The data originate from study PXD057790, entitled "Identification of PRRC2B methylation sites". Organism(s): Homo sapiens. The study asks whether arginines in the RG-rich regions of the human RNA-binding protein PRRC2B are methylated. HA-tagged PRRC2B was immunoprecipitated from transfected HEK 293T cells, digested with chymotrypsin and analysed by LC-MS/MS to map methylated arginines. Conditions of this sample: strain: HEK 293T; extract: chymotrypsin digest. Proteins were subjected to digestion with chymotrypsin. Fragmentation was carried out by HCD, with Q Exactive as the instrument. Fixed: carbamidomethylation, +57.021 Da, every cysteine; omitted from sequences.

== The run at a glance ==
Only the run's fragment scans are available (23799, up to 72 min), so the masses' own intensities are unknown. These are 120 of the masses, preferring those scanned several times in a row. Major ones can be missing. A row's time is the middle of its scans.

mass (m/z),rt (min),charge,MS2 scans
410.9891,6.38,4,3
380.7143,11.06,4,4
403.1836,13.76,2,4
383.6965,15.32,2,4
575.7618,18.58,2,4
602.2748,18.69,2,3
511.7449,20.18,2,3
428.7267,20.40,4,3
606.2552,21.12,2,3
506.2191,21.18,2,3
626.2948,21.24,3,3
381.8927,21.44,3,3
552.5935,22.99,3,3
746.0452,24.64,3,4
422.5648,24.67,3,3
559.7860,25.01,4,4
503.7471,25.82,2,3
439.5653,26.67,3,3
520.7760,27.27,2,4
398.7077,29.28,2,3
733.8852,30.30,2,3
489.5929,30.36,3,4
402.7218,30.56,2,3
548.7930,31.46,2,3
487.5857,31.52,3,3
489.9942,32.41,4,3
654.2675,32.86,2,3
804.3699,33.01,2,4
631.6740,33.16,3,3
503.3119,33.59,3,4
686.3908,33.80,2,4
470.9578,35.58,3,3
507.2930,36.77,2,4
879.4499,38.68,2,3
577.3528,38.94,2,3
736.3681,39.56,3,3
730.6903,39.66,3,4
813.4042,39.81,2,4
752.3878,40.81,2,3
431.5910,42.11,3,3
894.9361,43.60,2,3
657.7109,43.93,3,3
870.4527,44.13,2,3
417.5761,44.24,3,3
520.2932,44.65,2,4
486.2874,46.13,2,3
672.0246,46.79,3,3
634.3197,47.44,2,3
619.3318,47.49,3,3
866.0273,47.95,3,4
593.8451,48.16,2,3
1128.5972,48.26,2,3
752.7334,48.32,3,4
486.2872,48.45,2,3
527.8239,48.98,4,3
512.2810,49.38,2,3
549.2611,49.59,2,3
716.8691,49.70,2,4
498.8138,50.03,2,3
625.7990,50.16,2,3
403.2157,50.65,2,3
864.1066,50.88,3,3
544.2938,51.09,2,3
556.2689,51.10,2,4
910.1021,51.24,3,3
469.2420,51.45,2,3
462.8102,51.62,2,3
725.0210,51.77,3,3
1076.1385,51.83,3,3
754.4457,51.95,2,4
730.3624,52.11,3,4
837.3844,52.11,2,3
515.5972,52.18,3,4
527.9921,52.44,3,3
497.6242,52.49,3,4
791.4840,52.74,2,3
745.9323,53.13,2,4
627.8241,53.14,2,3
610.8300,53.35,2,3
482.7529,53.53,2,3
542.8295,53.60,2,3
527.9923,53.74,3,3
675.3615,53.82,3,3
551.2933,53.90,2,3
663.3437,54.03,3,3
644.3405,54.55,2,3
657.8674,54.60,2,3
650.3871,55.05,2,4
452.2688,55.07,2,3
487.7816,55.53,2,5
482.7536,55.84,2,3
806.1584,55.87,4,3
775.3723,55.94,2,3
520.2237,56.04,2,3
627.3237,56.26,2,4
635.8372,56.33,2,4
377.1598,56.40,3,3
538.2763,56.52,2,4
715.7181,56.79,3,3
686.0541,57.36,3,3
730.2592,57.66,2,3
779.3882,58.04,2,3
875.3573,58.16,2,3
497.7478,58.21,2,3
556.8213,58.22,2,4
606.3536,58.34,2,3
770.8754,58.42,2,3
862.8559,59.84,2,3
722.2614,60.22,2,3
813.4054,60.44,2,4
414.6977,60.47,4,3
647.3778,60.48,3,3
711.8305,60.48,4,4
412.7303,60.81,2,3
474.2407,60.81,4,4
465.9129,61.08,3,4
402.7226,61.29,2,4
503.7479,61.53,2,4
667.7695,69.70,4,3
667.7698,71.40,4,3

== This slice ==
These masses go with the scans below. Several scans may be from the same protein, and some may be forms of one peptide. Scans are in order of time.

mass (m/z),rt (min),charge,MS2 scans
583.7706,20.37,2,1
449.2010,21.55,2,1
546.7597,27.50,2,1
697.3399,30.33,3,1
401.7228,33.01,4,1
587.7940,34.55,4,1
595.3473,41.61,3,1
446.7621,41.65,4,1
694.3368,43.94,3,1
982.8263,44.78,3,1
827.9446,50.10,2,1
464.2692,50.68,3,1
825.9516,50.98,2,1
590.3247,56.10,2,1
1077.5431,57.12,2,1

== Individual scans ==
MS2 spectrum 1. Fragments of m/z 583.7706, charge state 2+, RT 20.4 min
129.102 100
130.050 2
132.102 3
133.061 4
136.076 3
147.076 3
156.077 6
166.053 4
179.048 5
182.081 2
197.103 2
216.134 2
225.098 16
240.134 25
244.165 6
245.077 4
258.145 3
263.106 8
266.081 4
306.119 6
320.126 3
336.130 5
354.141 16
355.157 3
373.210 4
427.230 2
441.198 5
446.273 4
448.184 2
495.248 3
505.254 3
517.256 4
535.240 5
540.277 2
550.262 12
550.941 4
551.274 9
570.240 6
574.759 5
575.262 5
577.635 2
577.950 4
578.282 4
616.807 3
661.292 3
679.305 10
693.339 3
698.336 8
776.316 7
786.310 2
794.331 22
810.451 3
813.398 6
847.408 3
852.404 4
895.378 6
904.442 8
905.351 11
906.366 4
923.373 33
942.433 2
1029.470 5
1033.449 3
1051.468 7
ID: HSEPVEDEKP
Assignment confidence: 0.99
Matched peaks: y2+ at 244.165; y3+ at 373.210; y7+ at 813.398; y8+ at 942.433; y9+ at 1029.470; b2+ at 225.098; b3+ at 354.141; b5+ at 550.262; b6+ at 679.305; b7+ at 794.331; b8+ at 923.373; b9+ at 1051.468; y6-H2O+ at 698.336; b3-H2O+ at 336.130; b6-H2O+ at 661.292; b7-H2O+ at 776.316; b9-H2O+ at 1033.449; a2+ at 197.103; a8+ at 895.378; prec-H2O++ at 574.759; int. PVED at 441.198; int. PVEDE at 570.240; prec-H2O++ 13C at 575.262

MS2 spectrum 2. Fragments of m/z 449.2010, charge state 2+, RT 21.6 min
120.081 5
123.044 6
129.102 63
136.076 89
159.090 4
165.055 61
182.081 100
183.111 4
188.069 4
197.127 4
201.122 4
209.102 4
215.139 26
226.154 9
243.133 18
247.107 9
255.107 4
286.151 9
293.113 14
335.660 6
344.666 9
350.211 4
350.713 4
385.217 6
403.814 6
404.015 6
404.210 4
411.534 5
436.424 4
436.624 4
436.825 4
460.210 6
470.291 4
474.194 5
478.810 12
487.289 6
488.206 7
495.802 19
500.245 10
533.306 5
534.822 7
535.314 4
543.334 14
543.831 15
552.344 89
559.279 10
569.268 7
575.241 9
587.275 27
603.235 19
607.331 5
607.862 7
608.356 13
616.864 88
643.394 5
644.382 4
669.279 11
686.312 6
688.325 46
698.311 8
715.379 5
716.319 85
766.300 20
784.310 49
ID: IDRDSEY
Assignment confidence: 0.95
Matched peaks: y1+ at 182.081; y5+ at 669.279; y6+ at 784.310; b3+ at 385.217; b4+ at 500.245; b5+ at 587.275; b6+ at 716.319; y2-H2O+ at 293.113; y6-H2O+ at 766.300; b5-H2O+ at 569.268; b6-H2O+ at 698.311; a2+ at 201.122; a5+ at 559.279; a6+ at 688.325; int. DRDS at 474.194; int. RDSE at 488.206; Y immonium at 136.076

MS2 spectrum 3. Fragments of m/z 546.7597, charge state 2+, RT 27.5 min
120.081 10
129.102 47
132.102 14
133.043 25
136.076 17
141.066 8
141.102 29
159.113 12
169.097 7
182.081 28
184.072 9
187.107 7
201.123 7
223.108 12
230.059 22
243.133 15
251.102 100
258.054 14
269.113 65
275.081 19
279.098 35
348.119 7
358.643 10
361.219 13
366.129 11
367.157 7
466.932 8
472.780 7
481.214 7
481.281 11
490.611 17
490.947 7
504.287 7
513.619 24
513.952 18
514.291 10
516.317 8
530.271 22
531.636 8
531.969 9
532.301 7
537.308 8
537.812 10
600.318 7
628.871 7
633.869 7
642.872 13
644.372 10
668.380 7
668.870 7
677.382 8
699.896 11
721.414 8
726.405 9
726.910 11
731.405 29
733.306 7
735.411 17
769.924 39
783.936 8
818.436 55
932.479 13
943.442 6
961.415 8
ID: CNSSQRVEL
Assignment confidence: 0.99
Matched peaks: y1+ at 132.102; y4+ at 516.317; y5+ at 644.372; y6+ at 731.405; y7+ at 818.436; y8+ at 932.479; b2+ at 275.081; b6+ at 733.306; b6++ at 367.157; b8+ at 961.415; b8++ at 481.214; y2-H2O+ at 243.133; b2-NH3+ at 258.054; b6-NH3++ at 358.643; a1+ at 133.043

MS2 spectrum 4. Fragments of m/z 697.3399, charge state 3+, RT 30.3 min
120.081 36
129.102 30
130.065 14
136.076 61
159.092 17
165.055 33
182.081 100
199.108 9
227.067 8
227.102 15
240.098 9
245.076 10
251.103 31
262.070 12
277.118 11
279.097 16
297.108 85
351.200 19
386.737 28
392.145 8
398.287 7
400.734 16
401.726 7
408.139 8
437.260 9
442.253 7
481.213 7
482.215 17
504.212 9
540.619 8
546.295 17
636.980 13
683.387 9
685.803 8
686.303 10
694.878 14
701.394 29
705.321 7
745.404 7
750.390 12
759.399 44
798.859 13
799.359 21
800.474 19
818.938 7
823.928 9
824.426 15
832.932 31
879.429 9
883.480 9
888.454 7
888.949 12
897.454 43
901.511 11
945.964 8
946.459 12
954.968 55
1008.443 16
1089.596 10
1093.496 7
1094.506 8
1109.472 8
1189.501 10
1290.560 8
ID: RIKTSDVTSTKGNEFEDY
Assignment confidence: 0.99
Matched peaks: y1+ at 182.081; y2+ at 297.108; y10+ at 1189.501; b3+ at 398.287; b6+ at 701.394; b6++ at 351.200; b7++ at 400.734; b8+ at 901.511; b10+ at 1089.596; b13++ at 694.878; b14++ at 759.399; b15++ at 832.932; b16++ at 897.454; b17++ at 954.968; y2-H2O+ at 279.097; y3-H2O+ at 408.139; y12-H2O++ at 686.303; b6-H2O+ at 683.387; b8-H2O++ at 442.253; b14-H2O++ at 750.390; b15-H2O++ at 823.928; b15-NH3++ at 824.426; b16-H2O++ at 888.454; b16-NH3++ at 888.949; b17-H2O++ at 945.964; b17-NH3++ at 946.459; int. ED-H2O at 227.067; int. ED at 245.076; int. EF at 277.118; int. FED at 392.145; F immonium at 120.081; Y immonium at 136.076

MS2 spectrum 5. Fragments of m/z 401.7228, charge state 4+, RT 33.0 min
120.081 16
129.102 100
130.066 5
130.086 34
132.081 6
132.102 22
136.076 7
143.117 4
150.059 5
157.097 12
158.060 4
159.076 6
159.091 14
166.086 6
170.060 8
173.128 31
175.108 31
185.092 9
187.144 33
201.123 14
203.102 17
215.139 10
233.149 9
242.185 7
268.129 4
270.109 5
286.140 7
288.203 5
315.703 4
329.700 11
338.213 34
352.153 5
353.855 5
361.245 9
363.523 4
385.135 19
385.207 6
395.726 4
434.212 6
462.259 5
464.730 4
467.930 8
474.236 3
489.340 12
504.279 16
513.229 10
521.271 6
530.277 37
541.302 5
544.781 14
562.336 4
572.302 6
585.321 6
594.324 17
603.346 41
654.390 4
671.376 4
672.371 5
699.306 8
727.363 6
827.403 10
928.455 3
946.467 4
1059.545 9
ID: TTTIKPGDDWKKTL
Assignment confidence: 0.99
Matched peaks: y1+ at 132.102; y2+ at 233.149; y3+ at 361.245; y4+ at 489.340; y5++ at 338.213; y6++ at 395.726; y9+ at 1059.545; y9++ at 530.277; y9+++ at 353.855; y10++ at 594.324; y12+++ at 467.930; b2+ at 203.102; y2-H2O+ at 215.139; y5-NH3++ at 329.700; y9-H2O++ at 521.271; y10-H2O++ at 585.321; b2-H2O+ at 185.092; b3-H2O+ at 286.140; a2+ at 175.108; int. PGD at 270.109; int. PGDD at 385.135; int. PGDDWK at 699.306; W immonium at 159.091

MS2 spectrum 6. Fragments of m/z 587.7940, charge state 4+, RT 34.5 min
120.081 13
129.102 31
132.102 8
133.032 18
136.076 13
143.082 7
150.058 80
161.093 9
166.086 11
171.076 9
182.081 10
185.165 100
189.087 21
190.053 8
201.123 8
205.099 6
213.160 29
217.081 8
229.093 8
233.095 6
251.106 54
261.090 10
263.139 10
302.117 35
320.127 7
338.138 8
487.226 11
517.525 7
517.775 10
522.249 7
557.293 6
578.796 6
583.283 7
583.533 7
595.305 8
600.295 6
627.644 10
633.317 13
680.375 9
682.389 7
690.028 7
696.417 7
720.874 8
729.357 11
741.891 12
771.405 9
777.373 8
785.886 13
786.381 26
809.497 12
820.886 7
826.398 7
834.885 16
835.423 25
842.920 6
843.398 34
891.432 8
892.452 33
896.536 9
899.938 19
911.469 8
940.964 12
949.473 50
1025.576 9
ID: VIDGGKIKETHFDTQNNISTM
Assignment confidence: 0.90
Matched peaks: y1+ at 150.058; y2+ at 251.106; y3+ at 338.138; b2+ at 213.160; b13++ at 720.874; b14++ at 771.405; b15++ at 835.423; b15+++ at 557.293; b16++ at 892.452; b16+++ at 595.305; b17++ at 949.473; b17+++ at 633.317; y2-H2O+ at 233.095; y3-H2O+ at 320.127; b17-NH3++ at 940.964; a2+ at 185.165; prec-NH3++++ at 583.533; int. ST-CO at 161.093; int. ST-H2O at 171.076; int. ST at 189.087; int. IS at 201.123; int. DT at 217.081; int. NN at 229.093; F immonium at 120.081

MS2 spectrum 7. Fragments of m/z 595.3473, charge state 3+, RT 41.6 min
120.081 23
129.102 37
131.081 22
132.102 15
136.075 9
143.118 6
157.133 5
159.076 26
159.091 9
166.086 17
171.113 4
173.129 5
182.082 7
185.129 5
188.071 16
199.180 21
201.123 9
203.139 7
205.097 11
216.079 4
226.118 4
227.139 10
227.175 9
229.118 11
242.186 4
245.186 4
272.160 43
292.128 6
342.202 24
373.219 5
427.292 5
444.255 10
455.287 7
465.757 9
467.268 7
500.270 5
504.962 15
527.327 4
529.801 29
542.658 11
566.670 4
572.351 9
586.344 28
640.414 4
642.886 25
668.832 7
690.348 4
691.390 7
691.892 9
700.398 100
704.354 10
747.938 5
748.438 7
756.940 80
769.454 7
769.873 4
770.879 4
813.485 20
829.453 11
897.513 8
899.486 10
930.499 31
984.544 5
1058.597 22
ID: SAIIDLIKTQEKATPR
Assignment confidence: 0.99
Matched peaks: y3+ at 373.219; y4+ at 444.255; y5+ at 572.351; y7+ at 829.453; y8+ at 930.499; y8++ at 465.757; y9+ at 1058.597; y9++ at 529.801; y10++ at 586.344; y11++ at 642.886; y12++ at 700.398; y13+++ at 504.962; y14++ at 813.485; y14+++ at 542.658; b2+ at 159.076; b3+ at 272.160; b5+ at 500.270; b14++ at 756.940; y12-H2O++ at 691.390; y12-NH3++ at 691.892; b14-H2O++ at 747.938; a2+ at 131.081; int. AI-CO at 157.133; int. AI at 185.129; int. II-CO at 199.180; int. ID-CO at 201.123; int. II at 227.175; int. ID at 229.118; int. IK at 242.186; int. IID at 342.202; int. IIDL at 455.287; b14-H2O++ 13C at 748.438

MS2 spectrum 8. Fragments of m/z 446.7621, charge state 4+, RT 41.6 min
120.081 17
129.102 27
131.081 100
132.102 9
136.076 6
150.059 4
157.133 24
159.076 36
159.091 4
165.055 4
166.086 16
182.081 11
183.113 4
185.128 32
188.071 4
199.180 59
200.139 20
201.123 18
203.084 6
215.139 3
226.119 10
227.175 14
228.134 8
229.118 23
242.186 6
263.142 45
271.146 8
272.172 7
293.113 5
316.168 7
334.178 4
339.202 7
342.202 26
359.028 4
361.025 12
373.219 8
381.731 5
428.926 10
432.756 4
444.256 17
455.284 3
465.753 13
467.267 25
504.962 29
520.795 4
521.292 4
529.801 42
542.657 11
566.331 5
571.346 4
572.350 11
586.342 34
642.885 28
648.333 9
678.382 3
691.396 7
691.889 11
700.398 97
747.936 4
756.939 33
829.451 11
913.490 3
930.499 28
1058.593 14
Same neutral mass as scan 7, in a different charge state and at about the same time. Recurring here: that scan's y8+, y8++, y9+, y9++, y10++, y11++, y12++ and y14+++.
ID: SAIIDLIKTQEKATPR
Assignment confidence: 0.99
Matched peaks: y2+ at 272.172; y3+ at 373.219; y4+ at 444.256; y5+ at 572.350; y7+ at 829.451; y8+ at 930.499; y8++ at 465.753; y9+ at 1058.593; y9++ at 529.801; y10++ at 586.342; y11++ at 642.885; y11+++ at 428.926; y12++ at 700.398; y12+++ at 467.267; y14+++ at 542.657; y15+++ at 566.331; b2+ at 159.076; b14++ at 756.939; b14+++ at 504.962; y9-H2O++ at 520.795; y9-NH3++ at 521.292; y12-H2O++ at 691.396; y12-NH3++ at 691.889; b14-H2O++ at 747.936; a2+ at 131.081; int. AI-CO at 157.133; int. AI at 185.128; int. II-CO at 199.180; int. KA at 200.139; int. ID-CO at 201.123; int. II at 227.175; int. ID at 229.118; int. IK at 242.186; int. IID at 342.202; int. IIDL at 455.284

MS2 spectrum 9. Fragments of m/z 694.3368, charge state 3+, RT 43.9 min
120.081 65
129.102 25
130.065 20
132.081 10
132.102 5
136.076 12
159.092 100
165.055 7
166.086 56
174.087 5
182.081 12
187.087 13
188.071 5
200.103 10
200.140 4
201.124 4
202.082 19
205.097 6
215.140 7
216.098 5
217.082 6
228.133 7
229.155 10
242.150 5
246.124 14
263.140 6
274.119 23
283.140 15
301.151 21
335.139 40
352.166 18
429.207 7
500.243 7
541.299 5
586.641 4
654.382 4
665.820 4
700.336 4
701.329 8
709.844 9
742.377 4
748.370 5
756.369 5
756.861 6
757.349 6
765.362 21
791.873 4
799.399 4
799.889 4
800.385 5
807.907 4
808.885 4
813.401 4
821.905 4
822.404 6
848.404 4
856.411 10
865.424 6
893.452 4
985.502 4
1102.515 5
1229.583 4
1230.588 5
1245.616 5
ID: NSVQAKNDKESEAQISWF
Assignment confidence: 0.99
Matched peaks: y1+ at 166.086; y2+ at 352.166; b2+ at 202.082; b3+ at 301.151; b4+ at 429.207; b5+ at 500.243; b7+ at 742.377; b9+ at 985.502; b12++ at 665.820; b13++ at 701.329; b14++ at 765.362; b15++ at 821.905; b16++ at 865.424; b3-H2O+ at 283.140; b14-H2O++ at 756.369; b14-NH3++ at 756.861; b15-NH3++ at 813.401; b16-H2O++ at 856.411; a2+ at 174.087; int. QA at 200.103; int. AK at 200.140; int. IS at 201.124; int. ES at 217.082; int. VQ at 228.133; int. QI at 242.150; int. SW-CO at 246.124; int. SW at 274.119; F immonium at 120.081; W immonium at 159.092; b15++ 13C at 822.404

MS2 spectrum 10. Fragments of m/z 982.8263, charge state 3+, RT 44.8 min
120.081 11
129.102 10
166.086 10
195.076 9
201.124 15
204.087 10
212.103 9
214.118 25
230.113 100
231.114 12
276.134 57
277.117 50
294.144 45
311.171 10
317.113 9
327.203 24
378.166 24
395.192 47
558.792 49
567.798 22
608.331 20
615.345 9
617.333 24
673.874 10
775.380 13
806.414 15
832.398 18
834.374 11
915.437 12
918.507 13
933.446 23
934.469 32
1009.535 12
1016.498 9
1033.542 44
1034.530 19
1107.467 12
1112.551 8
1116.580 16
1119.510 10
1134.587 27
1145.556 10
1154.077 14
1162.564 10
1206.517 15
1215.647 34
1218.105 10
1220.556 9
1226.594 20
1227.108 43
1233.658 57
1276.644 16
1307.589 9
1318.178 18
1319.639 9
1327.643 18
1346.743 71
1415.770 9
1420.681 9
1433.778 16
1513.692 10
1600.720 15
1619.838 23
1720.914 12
ID: VNLIDNHQVTVISGETGCGKTTQVTQF
Assignment confidence: 0.99
Matched peaks: y1+ at 166.086; y2+ at 294.144; y3+ at 395.192; y9+ at 1009.535; y14+ at 1513.692; y15+ at 1600.720; b2+ at 214.118; b3+ at 327.203; b7+ at 806.414; b8+ at 934.469; b9+ at 1033.542; b10+ at 1134.587; b10++ at 567.798; b11+ at 1233.658; b11++ at 617.333; b12+ at 1346.743; b12++ at 673.874; b13+ at 1433.778; b15+ at 1619.838; b21++ at 1112.551; b23++ at 1227.108; b24++ at 1276.644; y2-H2O+ at 276.134; y2-NH3+ at 277.117; y3-NH3+ at 378.166; b10-H2O+ at 1116.580; b10-H2O++ at 558.792; b11-H2O+ at 1215.647; b11-H2O++ at 608.331; b13-H2O+ at 1415.770; b22-H2O++ at 1154.077; b23-H2O++ at 1218.105; int. VT at 201.124; int. TQ-H2O at 212.103; int. TQ at 230.113; F immonium at 120.081

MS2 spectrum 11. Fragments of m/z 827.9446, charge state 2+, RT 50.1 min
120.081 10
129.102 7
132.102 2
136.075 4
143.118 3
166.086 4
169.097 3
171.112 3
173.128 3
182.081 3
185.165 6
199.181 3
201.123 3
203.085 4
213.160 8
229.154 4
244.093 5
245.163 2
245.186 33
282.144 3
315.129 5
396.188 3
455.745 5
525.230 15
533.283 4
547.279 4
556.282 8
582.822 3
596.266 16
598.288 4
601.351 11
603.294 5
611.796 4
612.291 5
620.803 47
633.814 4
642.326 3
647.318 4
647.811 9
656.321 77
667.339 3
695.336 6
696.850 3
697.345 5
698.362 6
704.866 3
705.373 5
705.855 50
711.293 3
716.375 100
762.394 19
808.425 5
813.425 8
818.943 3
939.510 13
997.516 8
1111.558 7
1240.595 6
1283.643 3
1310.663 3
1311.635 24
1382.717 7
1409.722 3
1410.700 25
ID: LSRLMDPPSNEAVLL
Assignment confidence: 0.99
Matched peaks: y1+ at 132.102; y2+ at 245.186; y9+ at 939.510; b2+ at 201.123; b5+ at 601.351; b6+ at 716.375; b7+ at 813.425; b8++ at 455.745; b9+ at 997.516; b10+ at 1111.558; b10++ at 556.282; b11+ at 1240.595; b11++ at 620.803; b12+ at 1311.635; b12++ at 656.321; b13+ at 1410.700; b13++ at 705.855; b14++ at 762.394; b6-H2O+ at 698.362; b10-H2O++ at 547.279; b11-H2O++ at 611.796; b11-NH3++ at 612.291; b12-H2O++ at 647.318; b12-NH3++ at 647.811; b13-H2O++ at 696.850; b13-NH3++ at 697.345; a2+ at 173.128; a12+ at 1283.643; a13+ at 1382.717; prec-H2O++ at 818.943; int. AV-CO at 143.118; int. AV at 171.112; int. VL-CO at 185.165; int. VL at 213.160; int. NE at 244.093; int. PPS at 282.144; int. NEA at 315.129; int. PPSN at 396.188; int. PPSNE at 525.230; int. PPSNEA at 596.266

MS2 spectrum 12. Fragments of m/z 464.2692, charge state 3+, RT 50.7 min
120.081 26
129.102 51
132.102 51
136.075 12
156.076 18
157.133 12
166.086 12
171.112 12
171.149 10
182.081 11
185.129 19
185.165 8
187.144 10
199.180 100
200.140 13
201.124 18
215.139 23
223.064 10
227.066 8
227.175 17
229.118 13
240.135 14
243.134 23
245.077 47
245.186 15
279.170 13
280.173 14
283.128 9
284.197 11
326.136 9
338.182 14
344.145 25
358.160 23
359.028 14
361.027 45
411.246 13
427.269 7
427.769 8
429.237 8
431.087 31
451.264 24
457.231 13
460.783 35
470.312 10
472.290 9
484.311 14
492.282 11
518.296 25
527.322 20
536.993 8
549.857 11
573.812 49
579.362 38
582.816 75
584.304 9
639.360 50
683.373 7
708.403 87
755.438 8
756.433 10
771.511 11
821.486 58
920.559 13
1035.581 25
ID: LLEDVIEKIRY
Assignment confidence: 0.99
Matched peaks: y1+ at 182.081; y2+ at 338.182; y3+ at 451.264; y4+ at 579.362; y5+ at 708.403; y6+ at 821.486; y6++ at 411.246; y7+ at 920.559; y7++ at 460.783; y8+ at 1035.581; y8++ at 518.296; y9++ at 582.816; y10++ at 639.360; b2+ at 227.175; y9-H2O++ at 573.812; a2+ at 199.180; int. LE-CO at 215.139; int. ED-H2O at 227.066; int. LE at 243.134; int. ED at 245.077; int. EDV-H2O at 326.136; int. EDV at 344.145; int. LED at 358.160; int. LEDV at 457.231; int. IEKI at 484.311; Y immonium at 136.075

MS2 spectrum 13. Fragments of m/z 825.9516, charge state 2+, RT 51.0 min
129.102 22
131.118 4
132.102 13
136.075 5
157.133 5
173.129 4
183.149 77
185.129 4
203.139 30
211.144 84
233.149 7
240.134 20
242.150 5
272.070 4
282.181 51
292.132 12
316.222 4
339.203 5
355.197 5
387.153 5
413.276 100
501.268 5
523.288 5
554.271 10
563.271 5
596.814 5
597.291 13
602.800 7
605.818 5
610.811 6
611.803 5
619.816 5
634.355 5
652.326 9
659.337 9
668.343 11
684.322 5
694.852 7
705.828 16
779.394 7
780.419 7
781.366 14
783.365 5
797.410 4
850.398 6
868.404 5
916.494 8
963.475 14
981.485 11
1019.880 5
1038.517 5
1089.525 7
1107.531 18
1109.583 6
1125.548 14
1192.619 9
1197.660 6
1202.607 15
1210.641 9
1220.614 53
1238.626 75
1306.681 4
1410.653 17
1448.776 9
ID: EKPSPIQEESIPIAL
Assignment confidence: 0.99
Matched peaks: y1+ at 132.102; y2+ at 203.139; y3+ at 316.222; y4+ at 413.276; b3+ at 355.197; b7+ at 780.419; b9+ at 1038.517; b10+ at 1125.548; b10++ at 563.271; b11+ at 1238.626; b11++ at 619.816; b12++ at 668.343; b13+ at 1448.776; y2-H2O+ at 185.129; b2-H2O+ at 240.134; b6-H2O+ at 634.355; b10-H2O+ at 1107.531; b10-H2O++ at 554.271; b11-H2O+ at 1220.614; b11-H2O++ at 610.811; b12-H2O++ at 659.337; int. PI-CO at 183.149; int. PI at 211.144; int. IQ at 242.150; int. PIA at 282.181; int. PIQ at 339.203; int. QEE at 387.153; int. PSPIQ at 523.288; int. PIQEE at 597.291; int. PSPIQE at 652.326; int. PIQEES at 684.322

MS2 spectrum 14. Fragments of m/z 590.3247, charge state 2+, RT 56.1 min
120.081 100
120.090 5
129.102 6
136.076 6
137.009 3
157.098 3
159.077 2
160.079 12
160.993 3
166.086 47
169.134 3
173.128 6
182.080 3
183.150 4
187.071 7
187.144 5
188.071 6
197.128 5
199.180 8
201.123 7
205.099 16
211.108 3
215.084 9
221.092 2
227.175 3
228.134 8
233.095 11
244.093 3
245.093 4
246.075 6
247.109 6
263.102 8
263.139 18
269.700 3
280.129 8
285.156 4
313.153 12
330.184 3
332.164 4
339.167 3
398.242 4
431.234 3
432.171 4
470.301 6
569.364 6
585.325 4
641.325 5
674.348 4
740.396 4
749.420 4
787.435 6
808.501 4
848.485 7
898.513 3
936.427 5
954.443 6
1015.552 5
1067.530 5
ID: MTVVKDLLNF
Assignment confidence: 0.99
Matched peaks: y1+ at 166.086; y2+ at 280.129; y6+ at 749.420; y7+ at 848.485; b2+ at 233.095; b3+ at 332.164; b4+ at 431.234; b6+ at 674.348; b7+ at 787.435; y2-NH3+ at 263.102; b2-H2O+ at 215.084; a2+ at 205.099; int. TV-CO at 173.128; int. LL-CO at 199.180; int. TV at 201.123; int. LL at 227.175; int. LN at 228.134; F immonium at 120.081

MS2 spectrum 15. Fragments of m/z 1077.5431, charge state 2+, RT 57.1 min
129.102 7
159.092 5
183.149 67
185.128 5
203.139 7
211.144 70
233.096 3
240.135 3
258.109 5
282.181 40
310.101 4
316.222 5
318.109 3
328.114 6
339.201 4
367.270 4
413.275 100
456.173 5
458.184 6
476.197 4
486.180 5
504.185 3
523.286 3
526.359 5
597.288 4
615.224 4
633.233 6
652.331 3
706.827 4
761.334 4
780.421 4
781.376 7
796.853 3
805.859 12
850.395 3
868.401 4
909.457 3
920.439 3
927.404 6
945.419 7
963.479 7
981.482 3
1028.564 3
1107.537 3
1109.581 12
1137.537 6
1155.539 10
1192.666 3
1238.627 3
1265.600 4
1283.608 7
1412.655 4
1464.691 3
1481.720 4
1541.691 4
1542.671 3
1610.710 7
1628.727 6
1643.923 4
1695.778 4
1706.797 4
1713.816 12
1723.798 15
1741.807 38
Against scan 13, the neutral mass is about 503.18 Da heavier. Recurring here: scan 13's y2+, y3+ and y4+. Moved by the same mass: that scan's b7+ to 1283.608 (b11+ here), b9+ to 1541.691 (b13+ here), b10+ to 1628.727 (b14+ here), b11+ to 1741.807 (b15+ here).
ID: EMGWEKPSPIQEESIPIAL
Assignment confidence: 0.99
Matched peaks: y2+ at 203.139; y3+ at 316.222; y4+ at 413.275; y5+ at 526.359; b3+ at 318.109; b4+ at 504.185; b5+ at 633.233; b6+ at 761.334; b8+ at 945.419; b10+ at 1155.539; b11+ at 1283.608; b12+ at 1412.655; b12++ at 706.827; b13+ at 1541.691; b14+ at 1628.727; b15+ at 1741.807; y2-H2O+ at 185.128; b4-H2O+ at 486.180; b5-H2O+ at 615.224; b8-H2O+ at 927.404; b10-H2O+ at 1137.537; b11-H2O+ at 1265.600; b14-H2O+ at 1610.710; b14-H2O++ at 805.859; b15-H2O+ at 1723.798; a2+ at 233.096; a4+ at 476.197; a15+ at 1713.816; int. PI-CO at 183.149; int. PI at 211.144; int. QE at 258.109; int. PIA at 282.181; int. PIQ at 339.201; int. PSPIQ at 523.286; int. PIQEE at 597.288; int. PSPIQE at 652.331; W immonium at 159.092

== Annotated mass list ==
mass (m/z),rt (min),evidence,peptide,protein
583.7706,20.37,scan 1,HSEPVEDEKP,DDX6
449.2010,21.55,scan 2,IDRDSEY,DHX36
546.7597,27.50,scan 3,CNSSQRVEL,DDX6
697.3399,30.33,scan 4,RIKTSDVTSTKGNEFEDY,DDX6
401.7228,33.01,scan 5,TTTIKPGDDWKKTL,DDX6
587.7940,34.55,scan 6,VIDGGKIKETHFDTQNNISTM,DHX36
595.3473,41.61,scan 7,SAIIDLIKTQEKATPR,DHX36
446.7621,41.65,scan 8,SAIIDLIKTQEKATPR,DHX36
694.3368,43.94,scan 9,NSVQAKNDKESEAQISWF,DHX36
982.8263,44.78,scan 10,VNLIDNHQVTVISGETGCGKTTQVTQF,DHX36
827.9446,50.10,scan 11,LSRLMDPPSNEAVLL,DHX36
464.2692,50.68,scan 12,LLEDVIEKIRY,DHX36
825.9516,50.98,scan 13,EKPSPIQEESIPIAL,DDX6
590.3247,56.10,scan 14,MTVVKDLLNF,DHX36
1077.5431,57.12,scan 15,EMGWEKPSPIQEESIPIAL,DDX6

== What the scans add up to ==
- Scans 1, 3, 4, 5, 13 and 15: 6 peptides of Probable ATP-dependent RNA helicase DDX6 (DDX6, P26196). These scans cover residues 63-76, 84-101, 113-131, 341-349 and 474-483 of its 483 residues.
- Scans 2, 6, 7, 8, 9, 10, 11, 12 and 14: 8 peptides of ATP-dependent DNA/RNA helicase DHX36 (DHX36, Q9H2U1). These scans cover residues 100-117, 163-169, 217-243, 347-356, 397-407, 566-586, 655-669 and 981-996 of its 1008 residues.